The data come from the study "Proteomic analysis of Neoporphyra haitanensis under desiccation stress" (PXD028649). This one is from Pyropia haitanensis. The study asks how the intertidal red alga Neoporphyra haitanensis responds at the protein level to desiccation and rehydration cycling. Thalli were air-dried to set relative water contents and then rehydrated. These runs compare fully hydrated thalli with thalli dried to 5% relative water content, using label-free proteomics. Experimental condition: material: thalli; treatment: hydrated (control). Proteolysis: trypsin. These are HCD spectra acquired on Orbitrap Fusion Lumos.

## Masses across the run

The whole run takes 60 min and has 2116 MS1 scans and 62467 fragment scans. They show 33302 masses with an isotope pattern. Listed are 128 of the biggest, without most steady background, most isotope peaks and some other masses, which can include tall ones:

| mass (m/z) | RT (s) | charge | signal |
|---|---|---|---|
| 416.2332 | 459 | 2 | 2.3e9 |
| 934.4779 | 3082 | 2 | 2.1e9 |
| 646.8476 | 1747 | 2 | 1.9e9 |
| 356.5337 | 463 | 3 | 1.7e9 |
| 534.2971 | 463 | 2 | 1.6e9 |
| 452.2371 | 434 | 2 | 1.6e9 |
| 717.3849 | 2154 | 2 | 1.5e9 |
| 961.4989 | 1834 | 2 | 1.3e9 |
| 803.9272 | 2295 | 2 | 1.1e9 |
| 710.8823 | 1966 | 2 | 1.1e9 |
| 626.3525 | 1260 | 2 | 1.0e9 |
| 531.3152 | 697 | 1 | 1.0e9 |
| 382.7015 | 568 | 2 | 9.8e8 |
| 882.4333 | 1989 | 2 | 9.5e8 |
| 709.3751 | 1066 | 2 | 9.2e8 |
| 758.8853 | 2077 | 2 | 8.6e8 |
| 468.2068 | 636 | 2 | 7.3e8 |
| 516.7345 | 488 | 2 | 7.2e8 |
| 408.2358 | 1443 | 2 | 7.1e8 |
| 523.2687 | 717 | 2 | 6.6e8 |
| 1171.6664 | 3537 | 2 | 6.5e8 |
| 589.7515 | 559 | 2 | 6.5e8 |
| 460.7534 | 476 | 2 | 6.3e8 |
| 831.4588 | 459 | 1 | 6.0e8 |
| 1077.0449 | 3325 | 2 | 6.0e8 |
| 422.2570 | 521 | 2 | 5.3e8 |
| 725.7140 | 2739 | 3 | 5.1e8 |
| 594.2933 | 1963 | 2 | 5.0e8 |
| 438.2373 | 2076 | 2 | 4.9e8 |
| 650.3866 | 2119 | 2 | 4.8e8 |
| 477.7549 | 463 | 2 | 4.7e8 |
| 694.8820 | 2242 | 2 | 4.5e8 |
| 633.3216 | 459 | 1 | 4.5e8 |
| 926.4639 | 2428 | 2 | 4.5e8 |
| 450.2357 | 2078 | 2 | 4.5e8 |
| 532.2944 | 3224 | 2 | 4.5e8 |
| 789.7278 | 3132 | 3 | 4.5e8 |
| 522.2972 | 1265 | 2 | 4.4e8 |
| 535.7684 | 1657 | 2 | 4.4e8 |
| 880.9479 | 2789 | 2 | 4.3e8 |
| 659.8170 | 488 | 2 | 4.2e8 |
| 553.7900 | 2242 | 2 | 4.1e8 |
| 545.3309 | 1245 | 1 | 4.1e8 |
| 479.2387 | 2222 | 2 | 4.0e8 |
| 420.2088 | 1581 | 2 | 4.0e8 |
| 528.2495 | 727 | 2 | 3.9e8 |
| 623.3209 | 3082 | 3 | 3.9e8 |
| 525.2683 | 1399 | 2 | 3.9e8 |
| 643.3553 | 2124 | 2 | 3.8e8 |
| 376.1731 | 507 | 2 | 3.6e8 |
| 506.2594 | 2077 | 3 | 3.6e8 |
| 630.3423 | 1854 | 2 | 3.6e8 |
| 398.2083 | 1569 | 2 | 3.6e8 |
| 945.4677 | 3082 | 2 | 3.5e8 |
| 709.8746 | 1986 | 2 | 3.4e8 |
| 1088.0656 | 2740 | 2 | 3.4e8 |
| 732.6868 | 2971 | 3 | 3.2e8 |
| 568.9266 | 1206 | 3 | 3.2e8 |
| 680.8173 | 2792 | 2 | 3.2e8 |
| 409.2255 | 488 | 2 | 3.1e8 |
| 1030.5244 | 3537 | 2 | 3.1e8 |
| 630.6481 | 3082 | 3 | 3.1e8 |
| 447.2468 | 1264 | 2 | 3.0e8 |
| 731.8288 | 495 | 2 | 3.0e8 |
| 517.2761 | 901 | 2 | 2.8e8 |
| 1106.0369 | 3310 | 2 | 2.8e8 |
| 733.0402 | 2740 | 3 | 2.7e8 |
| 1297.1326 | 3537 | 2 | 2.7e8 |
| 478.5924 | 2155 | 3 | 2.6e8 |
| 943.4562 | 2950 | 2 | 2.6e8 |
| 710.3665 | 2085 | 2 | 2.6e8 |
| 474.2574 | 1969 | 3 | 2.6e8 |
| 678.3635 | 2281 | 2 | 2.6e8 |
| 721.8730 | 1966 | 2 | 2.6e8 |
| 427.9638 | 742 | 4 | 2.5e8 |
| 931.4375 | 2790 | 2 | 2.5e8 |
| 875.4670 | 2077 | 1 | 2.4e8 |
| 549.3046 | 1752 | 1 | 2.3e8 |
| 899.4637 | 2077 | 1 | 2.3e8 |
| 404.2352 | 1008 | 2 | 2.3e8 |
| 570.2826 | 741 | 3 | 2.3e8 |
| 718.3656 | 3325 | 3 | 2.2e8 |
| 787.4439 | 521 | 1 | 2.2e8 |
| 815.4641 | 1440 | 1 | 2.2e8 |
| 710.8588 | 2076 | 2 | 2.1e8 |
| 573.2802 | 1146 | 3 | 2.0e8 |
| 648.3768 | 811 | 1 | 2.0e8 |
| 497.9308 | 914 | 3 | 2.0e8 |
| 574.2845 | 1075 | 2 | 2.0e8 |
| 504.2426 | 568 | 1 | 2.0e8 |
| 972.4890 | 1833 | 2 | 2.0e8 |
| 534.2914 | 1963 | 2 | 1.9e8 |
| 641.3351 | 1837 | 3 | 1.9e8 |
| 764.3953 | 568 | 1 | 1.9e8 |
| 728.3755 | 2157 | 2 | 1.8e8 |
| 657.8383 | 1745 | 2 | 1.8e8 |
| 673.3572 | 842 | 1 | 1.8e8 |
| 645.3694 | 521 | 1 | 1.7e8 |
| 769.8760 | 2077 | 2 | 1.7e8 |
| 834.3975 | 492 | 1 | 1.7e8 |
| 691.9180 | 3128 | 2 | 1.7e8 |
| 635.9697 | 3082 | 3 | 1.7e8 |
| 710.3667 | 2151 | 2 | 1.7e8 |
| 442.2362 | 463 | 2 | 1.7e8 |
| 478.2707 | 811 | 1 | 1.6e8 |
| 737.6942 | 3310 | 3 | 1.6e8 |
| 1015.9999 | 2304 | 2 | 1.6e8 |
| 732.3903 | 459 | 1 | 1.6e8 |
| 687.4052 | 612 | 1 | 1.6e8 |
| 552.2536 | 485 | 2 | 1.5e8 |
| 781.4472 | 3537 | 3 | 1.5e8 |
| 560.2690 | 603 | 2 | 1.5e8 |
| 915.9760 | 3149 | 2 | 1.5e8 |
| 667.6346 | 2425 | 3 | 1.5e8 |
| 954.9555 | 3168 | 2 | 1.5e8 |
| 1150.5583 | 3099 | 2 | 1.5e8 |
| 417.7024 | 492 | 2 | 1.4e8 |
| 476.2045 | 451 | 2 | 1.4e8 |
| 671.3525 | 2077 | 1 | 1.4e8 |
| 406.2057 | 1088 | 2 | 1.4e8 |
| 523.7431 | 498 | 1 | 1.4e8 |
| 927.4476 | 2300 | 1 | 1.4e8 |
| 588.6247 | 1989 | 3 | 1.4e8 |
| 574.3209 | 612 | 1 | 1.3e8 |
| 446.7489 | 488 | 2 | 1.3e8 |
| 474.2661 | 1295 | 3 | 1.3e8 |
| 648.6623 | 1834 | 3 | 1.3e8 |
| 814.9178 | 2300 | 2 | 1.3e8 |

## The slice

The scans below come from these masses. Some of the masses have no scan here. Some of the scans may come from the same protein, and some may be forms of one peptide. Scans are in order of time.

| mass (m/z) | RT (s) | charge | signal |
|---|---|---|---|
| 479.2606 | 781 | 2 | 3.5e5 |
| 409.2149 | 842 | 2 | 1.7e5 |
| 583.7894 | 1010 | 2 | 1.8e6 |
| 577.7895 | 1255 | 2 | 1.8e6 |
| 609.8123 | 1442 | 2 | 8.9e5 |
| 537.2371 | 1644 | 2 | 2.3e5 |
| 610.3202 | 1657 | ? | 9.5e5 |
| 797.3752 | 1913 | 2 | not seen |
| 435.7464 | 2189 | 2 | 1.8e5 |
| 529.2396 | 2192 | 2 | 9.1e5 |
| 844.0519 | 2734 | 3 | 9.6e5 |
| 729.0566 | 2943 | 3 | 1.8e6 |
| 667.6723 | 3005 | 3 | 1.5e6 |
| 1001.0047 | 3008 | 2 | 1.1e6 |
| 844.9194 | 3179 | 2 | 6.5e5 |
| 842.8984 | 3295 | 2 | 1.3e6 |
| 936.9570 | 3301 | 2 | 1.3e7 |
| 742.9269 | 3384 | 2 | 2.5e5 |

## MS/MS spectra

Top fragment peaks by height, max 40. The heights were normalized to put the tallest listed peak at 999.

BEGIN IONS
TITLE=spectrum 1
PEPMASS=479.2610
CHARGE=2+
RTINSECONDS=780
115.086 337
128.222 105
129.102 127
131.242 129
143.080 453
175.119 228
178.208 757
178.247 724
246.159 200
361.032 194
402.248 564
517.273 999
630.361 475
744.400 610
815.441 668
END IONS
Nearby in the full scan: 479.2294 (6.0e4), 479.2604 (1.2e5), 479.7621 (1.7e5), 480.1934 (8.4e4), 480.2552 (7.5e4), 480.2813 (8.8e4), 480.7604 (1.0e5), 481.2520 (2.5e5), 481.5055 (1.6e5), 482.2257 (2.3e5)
Interpreted peaks:
y(1) +R 175.12
y(2) +A 246.16
y(4) +GV 402.25
y(5) +D 517.27
y(6) +L 630.36
y(7) +N 744.40
y(8) +A 815.44
b(2) +AA 143.08
a(2) 115.09
Call: AAANLDGVAR - 0.99
From: Uncharacterized protein (I4F81_005034, A0ACC3BX44, Pyropia yezoensis)

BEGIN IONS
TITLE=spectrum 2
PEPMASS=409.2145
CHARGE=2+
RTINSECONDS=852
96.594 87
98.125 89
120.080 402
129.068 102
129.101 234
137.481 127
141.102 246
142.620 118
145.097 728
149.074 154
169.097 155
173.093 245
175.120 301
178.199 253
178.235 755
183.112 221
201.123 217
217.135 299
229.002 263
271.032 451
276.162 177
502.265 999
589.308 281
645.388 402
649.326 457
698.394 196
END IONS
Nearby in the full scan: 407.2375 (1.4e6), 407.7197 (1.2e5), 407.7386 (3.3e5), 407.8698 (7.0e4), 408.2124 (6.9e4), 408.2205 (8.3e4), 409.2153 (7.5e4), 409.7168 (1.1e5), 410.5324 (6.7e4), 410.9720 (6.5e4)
Interpreted peaks:
y(1) +R 175.12
y(2) +T 276.16
y(4) +PE 502.27
y(5) +F 649.33
b(2) +AP 169.10
a(2) 141.10
Imm-F 120.08
Call: APFPETR - 0.65
From: Uncharacterized protein (I4F81_011210, A0ACC3CEW9, Pyropia yezoensis), if the peptide is right

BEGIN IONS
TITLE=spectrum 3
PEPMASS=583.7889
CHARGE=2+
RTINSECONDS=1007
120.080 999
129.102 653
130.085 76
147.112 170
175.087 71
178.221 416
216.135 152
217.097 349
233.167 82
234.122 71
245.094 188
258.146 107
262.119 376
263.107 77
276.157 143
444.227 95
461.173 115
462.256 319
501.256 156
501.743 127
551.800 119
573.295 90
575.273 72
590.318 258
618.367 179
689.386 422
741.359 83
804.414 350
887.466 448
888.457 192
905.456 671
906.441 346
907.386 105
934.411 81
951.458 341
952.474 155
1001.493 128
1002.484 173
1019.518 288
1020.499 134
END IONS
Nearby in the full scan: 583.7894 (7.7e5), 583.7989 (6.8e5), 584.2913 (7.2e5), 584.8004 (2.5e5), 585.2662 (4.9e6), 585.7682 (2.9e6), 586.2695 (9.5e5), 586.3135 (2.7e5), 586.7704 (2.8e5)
Interpreted peaks:
y(1) +K 147.11
y(2) +E 276.16
y(4) +SV 462.26
y(5) +Q 590.32
y(6) +V 689.39
y(7) +D 804.41
y(8) +T 905.46
y(9) +N 1019.52
b(2) +FN 262.12
y(1)-18 129.10
y(1)-17 130.09
y(2)-18 258.15
y(5)-17 573.30
y(8)-18^2 444.23
y(9)-18 1001.49
y(9)-17 1002.48
y(9)-18^2 501.26
y(9)-17^2 501.74
b(2)-17 245.09
b(4)-17 461.17
a(2) 234.12
parent-17^2 575.27
Imm-F 120.08
Call: FNTDVQSVEK - 0.99
From: Glutathione reductase (GR, M1RGU0, Pyropia haitanensis)

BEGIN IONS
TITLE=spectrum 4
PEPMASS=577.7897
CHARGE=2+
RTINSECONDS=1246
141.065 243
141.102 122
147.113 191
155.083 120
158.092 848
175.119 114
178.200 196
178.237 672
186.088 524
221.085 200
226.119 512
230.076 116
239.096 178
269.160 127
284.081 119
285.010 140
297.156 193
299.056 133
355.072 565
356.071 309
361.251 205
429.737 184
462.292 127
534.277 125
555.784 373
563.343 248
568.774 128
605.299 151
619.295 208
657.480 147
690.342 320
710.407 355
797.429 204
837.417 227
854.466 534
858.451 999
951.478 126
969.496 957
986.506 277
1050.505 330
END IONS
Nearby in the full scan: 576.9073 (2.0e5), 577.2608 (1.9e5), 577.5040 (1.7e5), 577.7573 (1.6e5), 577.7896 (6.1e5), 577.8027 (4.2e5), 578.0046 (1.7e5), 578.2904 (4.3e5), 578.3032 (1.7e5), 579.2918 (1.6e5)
Interpreted peaks:
y(1) +K 147.11
y(3) +TL 361.25
y(4) +T 462.29
y(5) +T 563.34
y(6) +F 710.41
y(7) +S 797.43
y(8) +G 854.47
y(9) +D 969.50
b(2) +NA 186.09
y(9)-18 951.48
a(2) 158.09
parent-18^2 568.77
Call: NADGSFTTTLK - 0.99
From: Glutathione reductase (GR, M1RGU0, Pyropia haitanensis)

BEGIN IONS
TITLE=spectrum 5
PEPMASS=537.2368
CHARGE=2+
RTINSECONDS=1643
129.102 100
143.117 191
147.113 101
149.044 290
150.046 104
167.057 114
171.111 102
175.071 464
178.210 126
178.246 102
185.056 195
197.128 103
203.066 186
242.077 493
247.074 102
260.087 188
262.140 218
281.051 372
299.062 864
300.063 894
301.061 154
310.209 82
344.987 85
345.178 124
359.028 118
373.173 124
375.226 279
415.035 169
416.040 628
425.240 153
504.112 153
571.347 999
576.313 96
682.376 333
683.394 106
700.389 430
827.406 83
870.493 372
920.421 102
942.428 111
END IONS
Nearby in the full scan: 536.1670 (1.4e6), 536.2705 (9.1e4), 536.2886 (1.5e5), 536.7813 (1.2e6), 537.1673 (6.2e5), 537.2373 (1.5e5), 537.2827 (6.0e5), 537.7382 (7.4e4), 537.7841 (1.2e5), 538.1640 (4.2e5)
Interpreted peaks:
y(1) +K 147.11
y(7) 827.41
y(8) +D 942.43
b(2) +MD 247.07
y(1)-18 129.10
Call: MDTDIM(ox)FGK - 0.90
From: Uncharacterized protein (I4F81_012578, A0ACC3CJH4, Pyropia yezoensis)
Probably mixed in: DSGLEPVLDK, 2+, precursor 536.78. Ions: b(2) 203.07, b(3) 260.09, y(2) 262.14, b(4) 373.17, y(3) 375.23, y(5) 571.35, y(6) 700.39, y(8) 870.49

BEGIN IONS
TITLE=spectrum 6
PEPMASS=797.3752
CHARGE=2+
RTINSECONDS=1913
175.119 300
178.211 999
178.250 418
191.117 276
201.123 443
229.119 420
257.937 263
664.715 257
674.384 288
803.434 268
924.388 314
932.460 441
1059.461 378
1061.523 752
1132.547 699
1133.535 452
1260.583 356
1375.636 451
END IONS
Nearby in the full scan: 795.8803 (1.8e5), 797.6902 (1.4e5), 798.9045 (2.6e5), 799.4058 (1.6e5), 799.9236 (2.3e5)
Interpreted peaks:
y(1) +R 175.12
y(6) 674.38
y(7) +E 803.43
y(8) +E 932.46
y(9) +E 1061.52
y(10) +A 1132.55
y(12) +GA 1260.58
y(13) +D 1375.64
a(2) 191.12
int. VE-28 201.12
int. VE 229.12
Call: FADGAAEEESVEALR - 0.99
From: Uncharacterized protein (I4F81_011210, A0ACC3CEW9, Pyropia yezoensis)

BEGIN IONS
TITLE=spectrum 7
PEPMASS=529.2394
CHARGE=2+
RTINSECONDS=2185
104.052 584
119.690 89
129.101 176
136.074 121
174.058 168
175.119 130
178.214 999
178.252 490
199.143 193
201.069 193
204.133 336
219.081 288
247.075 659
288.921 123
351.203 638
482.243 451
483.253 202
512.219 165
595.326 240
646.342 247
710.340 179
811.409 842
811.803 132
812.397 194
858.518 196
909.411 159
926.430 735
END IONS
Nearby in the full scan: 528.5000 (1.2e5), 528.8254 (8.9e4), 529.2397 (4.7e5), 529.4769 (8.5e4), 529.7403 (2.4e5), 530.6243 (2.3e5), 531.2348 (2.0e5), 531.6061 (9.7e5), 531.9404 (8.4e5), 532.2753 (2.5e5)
Compared with scan 5, this peptide measures about 15.99 Da lighter. Recurring here: that scan's b(2). Shifted by that mass: scan 5's y(7) to 811.41, y(8) to 926.43.
Interpreted peaks:
y(2) +GK 204.13
y(3) +F 351.20
y(4) +M 482.24
y(5) +I 595.33
y(7) +TD 811.41
y(8) +D 926.43
b(2) +MD 247.08
y(1)-18 129.10
y(8)-17 909.41
a(2) 219.08
Imm-M 104.05
Call: MDTDIMFGK - 0.99
From: Uncharacterized protein (I4F81_012578, A0ACC3CJH4, Pyropia yezoensis)

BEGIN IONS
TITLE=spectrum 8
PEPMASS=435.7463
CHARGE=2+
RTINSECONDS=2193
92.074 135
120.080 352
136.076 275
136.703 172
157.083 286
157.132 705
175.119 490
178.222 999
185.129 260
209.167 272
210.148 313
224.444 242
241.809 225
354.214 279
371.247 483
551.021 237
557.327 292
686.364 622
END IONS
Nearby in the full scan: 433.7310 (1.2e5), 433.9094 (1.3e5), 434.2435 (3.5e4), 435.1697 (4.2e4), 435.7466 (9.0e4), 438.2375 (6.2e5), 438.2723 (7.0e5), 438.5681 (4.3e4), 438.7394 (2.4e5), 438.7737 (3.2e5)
Interpreted peaks:
y(1) +R 175.12
y(3) +PV 371.25
y(4) +W 557.33
y(5) +E 686.36
b(2) +AL 185.13
y(3)-17 354.21
a(2) 157.13
Call: ALEWPVR - 0.80
From: Uncharacterized protein (I4F81_007393, A0ACC3C3H7, Pyropia yezoensis), if the peptide is right

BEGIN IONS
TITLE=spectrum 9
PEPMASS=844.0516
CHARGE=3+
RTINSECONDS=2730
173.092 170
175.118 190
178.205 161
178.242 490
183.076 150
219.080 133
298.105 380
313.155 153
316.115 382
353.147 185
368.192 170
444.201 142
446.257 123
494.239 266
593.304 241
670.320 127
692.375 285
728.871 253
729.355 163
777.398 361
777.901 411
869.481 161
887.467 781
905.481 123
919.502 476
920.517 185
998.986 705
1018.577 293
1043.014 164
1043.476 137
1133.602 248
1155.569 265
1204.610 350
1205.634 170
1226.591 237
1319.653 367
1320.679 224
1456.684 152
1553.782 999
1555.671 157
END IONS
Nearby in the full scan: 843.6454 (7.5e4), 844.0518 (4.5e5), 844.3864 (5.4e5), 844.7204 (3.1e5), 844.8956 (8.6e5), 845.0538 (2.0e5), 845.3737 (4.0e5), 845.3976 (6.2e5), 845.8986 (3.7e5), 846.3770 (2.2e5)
Interpreted peaks:
y(1) +R 175.12
y(4) +GFD 494.24
y(5) +V 593.30
y(6) +V 692.38
y(9) +GAV 919.50
y(10) +V 1018.58
y(11) +D 1133.60
y(12) +A 1204.61
y(13) +D 1319.65
y(14)^2 +H 728.87
y(15) +P 1553.78
y(15)^2 777.40
y(20)^2 998.99
b(3) +EAD 316.12
b(2)-18 183.08
b(3)-18 298.11
a(2) 173.09
int. MS 219.08
y(15)^2+i 777.90
Call: EADMSPGSAMPHDADVGAVVVGFDR - 0.99
From: Uncharacterized protein (I4F81_012578, A0ACC3CJH4, Pyropia yezoensis)

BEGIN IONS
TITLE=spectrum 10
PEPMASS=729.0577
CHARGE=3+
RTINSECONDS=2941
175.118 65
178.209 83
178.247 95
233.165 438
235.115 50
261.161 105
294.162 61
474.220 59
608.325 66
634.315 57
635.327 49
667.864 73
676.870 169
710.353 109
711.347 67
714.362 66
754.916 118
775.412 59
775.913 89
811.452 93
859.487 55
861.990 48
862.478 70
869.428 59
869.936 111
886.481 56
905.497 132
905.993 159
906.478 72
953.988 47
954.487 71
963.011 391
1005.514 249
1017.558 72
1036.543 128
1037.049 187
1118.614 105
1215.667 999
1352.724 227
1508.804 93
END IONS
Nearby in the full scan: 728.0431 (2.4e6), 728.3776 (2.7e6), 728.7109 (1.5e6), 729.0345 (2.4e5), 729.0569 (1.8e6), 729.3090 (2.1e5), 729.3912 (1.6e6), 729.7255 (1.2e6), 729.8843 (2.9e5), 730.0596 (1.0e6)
Interpreted peaks:
y(1) +R 175.12
y(7) 859.49
y(9) +SA 1017.56
y(10) +T 1118.61
y(11) +P 1215.67
y(11)^2 608.33
y(12) +H 1352.72
y(12)^2 676.87
y(14) +GV 1508.80
y(14)^2 754.92
y(15)^2 +I 811.45
y(16)^2 +T 861.99
y(17)^2 +S 905.50
y(18)^2 +D 963.01
y(19)^2 +F 1036.54
b(2) +LF 261.16
y(12)-18^2 667.86
y(18)-18^2 953.99
y(18)-17^2 954.49
a(2) 233.17
y(17)^2+i 905.99
y(19)^2+i 1037.05
Call: LFDSTIGVHPTSAEELVTLR - 0.99
From: Glutathione reductase (GR, M1RGU0, Pyropia haitanensis)

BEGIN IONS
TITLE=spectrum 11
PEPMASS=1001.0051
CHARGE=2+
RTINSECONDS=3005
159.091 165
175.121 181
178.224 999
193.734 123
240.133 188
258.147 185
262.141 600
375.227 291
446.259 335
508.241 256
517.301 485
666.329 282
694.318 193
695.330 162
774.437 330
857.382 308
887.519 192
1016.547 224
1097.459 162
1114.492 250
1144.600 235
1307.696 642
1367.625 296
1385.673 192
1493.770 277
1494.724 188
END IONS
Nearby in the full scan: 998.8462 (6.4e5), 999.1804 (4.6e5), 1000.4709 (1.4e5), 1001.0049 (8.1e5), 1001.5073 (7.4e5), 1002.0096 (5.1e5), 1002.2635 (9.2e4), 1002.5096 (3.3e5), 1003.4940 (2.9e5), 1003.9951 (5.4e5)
Interpreted peaks:
y(2) +DK 262.14
y(3) +I 375.23
y(4) +A 446.26
y(5) +A 517.30
y(8) +GTV 774.44
y(9) +L 887.52
y(10) +E 1016.55
y(11) +Q 1144.60
y(12) +Y 1307.70
y(13) +W 1493.77
b(2) +KE 258.15
b(4) +SY 508.24
b(5) +W 694.32
b(6) +Y 857.38
b(8) +QE 1114.49
b(2)-18 240.13
b(8)-17 1097.46
b(11)-18 1367.63
a(5) 666.33
Imm-W 159.09
Call: KESYWYQELGTVAAIDK - 0.70; or KESYWYQEIGTVAAIDK - 0.30
Mass alone cannot separate the I and L versions.
From: Photosystem I reaction center subunit IV (psaE, M9PQQ3, Pyropia haitanensis)

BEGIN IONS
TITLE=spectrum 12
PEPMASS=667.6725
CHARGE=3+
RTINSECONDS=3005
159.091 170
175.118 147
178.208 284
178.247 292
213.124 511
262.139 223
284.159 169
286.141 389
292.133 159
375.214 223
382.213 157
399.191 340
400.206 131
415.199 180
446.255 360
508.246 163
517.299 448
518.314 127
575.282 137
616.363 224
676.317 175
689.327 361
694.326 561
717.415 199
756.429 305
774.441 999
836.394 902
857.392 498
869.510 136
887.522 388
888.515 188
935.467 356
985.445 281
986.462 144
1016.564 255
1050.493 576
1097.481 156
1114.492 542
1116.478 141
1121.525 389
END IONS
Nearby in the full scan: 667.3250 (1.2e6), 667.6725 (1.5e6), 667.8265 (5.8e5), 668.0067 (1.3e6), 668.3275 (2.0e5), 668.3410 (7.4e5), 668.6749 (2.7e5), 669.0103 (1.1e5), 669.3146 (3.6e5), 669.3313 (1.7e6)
Interpreted peaks:
y(2) +DK 262.14
y(4) +AI 446.26
y(5) +A 517.30
y(6) +V 616.36
y(7) +T 717.42
y(8) +G 774.44
y(9) +L 887.52
y(10) +E 1016.56
b(4) 508.25
b(5) +W 694.33
b(6) +Y 857.39
b(7) +Q 985.45
b(8) +E 1114.49
y(8)-18 756.43
y(9)-18 869.51
b(5)-18 676.32
int. YQ 292.13
Imm-W 159.09
Call: KESYWYQELGTVAAIDK - 0.70; or KESYWYQEIGTVAAIDK - 0.30
Mass alone cannot separate the I and L versions.
From: Photosystem I reaction center subunit IV (psaE, M9PQQ3, Pyropia haitanensis)

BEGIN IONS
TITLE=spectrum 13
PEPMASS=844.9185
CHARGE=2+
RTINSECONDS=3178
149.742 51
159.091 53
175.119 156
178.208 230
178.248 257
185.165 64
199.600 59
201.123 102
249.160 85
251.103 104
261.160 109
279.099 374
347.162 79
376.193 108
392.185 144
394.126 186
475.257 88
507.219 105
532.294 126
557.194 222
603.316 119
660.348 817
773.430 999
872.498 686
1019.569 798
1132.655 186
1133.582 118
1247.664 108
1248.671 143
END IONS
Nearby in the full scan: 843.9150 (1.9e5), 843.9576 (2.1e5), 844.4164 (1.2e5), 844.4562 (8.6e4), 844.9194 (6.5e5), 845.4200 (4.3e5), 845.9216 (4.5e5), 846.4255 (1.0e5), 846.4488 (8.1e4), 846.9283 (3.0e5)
Interpreted peaks:
y(1) +R 175.12
y(5) 475.26
y(7) +AG 603.32
y(8) +G 660.35
y(9) +I 773.43
y(10) +V 872.50
y(11) +F 1019.57
y(12) +L 1132.66
y(13) +D 1247.66
b(2) +YD 279.10
b(4) +YD 557.19
a(2) 251.10
int. LF 261.16
int. YDL 392.19
int. DYD 394.13
y(13)+i 1248.67
Call: YDYDLFVIGAGSGGVR - 0.99
From: Glutathione reductase (GR, M1RGU0, Pyropia haitanensis)

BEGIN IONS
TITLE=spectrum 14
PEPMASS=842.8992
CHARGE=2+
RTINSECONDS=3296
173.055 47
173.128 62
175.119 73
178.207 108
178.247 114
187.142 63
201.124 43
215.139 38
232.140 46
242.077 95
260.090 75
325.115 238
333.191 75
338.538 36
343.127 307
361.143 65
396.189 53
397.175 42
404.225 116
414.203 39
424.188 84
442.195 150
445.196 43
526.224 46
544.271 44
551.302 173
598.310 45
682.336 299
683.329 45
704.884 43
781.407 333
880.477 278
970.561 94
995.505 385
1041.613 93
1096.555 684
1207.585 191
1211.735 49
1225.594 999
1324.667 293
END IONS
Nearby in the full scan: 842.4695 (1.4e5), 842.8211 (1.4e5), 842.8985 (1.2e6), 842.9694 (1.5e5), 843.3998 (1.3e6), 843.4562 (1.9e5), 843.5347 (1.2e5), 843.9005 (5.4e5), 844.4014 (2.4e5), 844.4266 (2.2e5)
Interpreted peaks:
y(1) +R 175.12
y(2) +G 232.14
y(3) +T 333.19
y(4) +A 404.23
y(5) +F 551.30
y(6) +M 682.34
y(7) +V 781.41
y(8) +V 880.48
y(9) +D 995.51
y(10) +T 1096.56
y(11) +E 1225.59
y(12) +V 1324.67
b(2) +DG 173.06
b(3) +S 260.09
b(4) +T 361.14
y(11)-18 1207.59
b(3)-18 242.08
b(4)-18 343.13
b(5)-18 442.20
int. TV-28 173.13
int. TV 201.12
int. VETD 445.20
Call: DGSTVETDVVMFATGR - 0.99
From: Glutathione reductase (GR, M1RGU0, Pyropia haitanensis)

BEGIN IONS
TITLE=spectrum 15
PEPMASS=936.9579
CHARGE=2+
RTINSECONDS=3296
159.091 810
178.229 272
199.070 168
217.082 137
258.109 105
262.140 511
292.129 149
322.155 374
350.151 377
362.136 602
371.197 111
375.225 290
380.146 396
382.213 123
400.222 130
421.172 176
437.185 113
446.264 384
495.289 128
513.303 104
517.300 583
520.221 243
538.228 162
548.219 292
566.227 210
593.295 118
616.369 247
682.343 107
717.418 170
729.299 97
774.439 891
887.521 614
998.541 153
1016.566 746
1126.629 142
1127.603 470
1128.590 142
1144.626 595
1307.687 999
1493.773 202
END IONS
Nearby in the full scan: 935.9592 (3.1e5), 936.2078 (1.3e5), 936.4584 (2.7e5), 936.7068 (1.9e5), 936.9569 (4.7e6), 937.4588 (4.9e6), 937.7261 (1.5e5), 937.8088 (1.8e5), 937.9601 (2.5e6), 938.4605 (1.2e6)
Interpreted peaks:
y(2) +DK 262.14
y(3) +I 375.23
y(4) +A 446.26
y(5) +A 517.30
y(6) +V 616.37
y(7) +T 717.42
y(8) +G 774.44
y(9) +L 887.52
y(10) +E 1016.57
y(11) +Q 1144.63
y(12) +Y 1307.69
y(13) +W 1493.77
b(2) +ES 217.08
b(3) +Y 380.15
b(4) +W 566.23
y(11)-17 1127.60
b(2)-18 199.07
b(3)-18 362.14
b(4)-18 548.22
a(4) 538.23
int. QE 258.11
int. YQ 292.13
int. YW-28 322.16
int. YW 350.15
int. QEL 371.20
int. YQE 421.17
int. SYW 437.19
Imm-W 159.09
Call: ESYWYQELGTVAAIDK - 0.70; or ESYWYQEIGTVAAIDK - 0.30
Mass alone cannot separate the I and L versions.
From: Photosystem I reaction center subunit IV (psaE, M9PQQ3, Pyropia haitanensis)

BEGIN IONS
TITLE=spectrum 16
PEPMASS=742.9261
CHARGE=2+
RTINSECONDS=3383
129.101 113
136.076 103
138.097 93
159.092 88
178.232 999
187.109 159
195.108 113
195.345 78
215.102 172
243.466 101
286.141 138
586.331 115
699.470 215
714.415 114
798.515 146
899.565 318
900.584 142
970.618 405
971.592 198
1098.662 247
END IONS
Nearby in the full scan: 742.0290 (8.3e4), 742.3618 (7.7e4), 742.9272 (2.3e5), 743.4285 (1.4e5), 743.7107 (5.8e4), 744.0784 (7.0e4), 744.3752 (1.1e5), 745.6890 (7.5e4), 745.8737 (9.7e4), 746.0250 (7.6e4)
Interpreted peaks:
y(7) 798.52
y(8) +T 899.57
y(9) +A 970.62
y(10) +Q 1098.66
b(2) +DV 215.10
b(3) +A 286.14
a(2) 187.11
Call: DVATQATVLNALLR - 0.90
From: Uncharacterized protein (I4F81_011210, A0ACC3CEW9, Pyropia yezoensis)

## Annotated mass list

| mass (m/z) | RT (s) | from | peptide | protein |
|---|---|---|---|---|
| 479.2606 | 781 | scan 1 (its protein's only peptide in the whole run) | AAANLDGVAR | Uncharacterized protein (A0ACC3BX44) (rests on one peptide) |
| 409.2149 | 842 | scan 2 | APFPETR (uncertain) | Uncharacterized protein (A0ACC3CEW9), if the peptide is right |
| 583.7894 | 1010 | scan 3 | FNTDVQSVEK | Glutathione reductase (M1RGU0) |
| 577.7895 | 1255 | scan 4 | NADGSFTTTLK | Glutathione reductase (M1RGU0) |
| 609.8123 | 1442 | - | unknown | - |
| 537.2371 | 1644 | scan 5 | MDTDIM(ox)FGK | Uncharacterized protein (A0ACC3CJH4) |
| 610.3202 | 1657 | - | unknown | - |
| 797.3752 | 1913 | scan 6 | FADGAAEEESVEALR | Uncharacterized protein (A0ACC3CEW9) |
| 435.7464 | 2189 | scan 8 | ALEWPVR (uncertain) | Uncharacterized protein (A0ACC3C3H7), if the peptide is right |
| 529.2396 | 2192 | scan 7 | MDTDIMFGK | Uncharacterized protein (A0ACC3CJH4) |
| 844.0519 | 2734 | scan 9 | EADMSPGSAMPHDADVGAVVVGFDR | Uncharacterized protein (A0ACC3CJH4) |
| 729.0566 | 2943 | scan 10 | LFDSTIGVHPTSAEELVTLR | Glutathione reductase (M1RGU0) |
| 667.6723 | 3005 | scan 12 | KESYWYQELGTVAAIDK (I or L uncertain) | psaE |
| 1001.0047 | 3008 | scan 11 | KESYWYQELGTVAAIDK (I or L uncertain) | psaE |
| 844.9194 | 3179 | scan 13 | YDYDLFVIGAGSGGVR | Glutathione reductase (M1RGU0) |
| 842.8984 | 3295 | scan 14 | DGSTVETDVVMFATGR | Glutathione reductase (M1RGU0) |
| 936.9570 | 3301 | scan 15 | ESYWYQELGTVAAIDK (I or L uncertain) | psaE |
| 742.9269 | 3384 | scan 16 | DVATQATVLNALLR | Uncharacterized protein (A0ACC3CEW9) |

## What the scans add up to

- Scans 3, 4, 10, 13 and 14: 5 peptides of Glutathione reductase (GR, M1RGU0, Pyropia haitanensis). These scans cover residues 81-96, 305-341 and 509-528 of its 548 residues.
- Scans 5, 7 and 9: 2 peptides of Uncharacterized protein (I4F81_012578, A0ACC3CJH4, Pyropia yezoensis). These scans cover residues 349-373 and 462-470 of its 510 residues.
- Scans 6 and 16: 2 peptides of Uncharacterized protein (I4F81_011210, A0ACC3CEW9, Pyropia yezoensis). These scans cover residues 215-228 and 470-484 of its 511 residues. Scan 2 may belong here too.
- Scans 11, 12 and 15: 2 peptides of Photosystem I reaction center subunit IV (psaE, M9PQQ3, Pyropia haitanensis). These scans cover residues 12-28 of its 62 residues.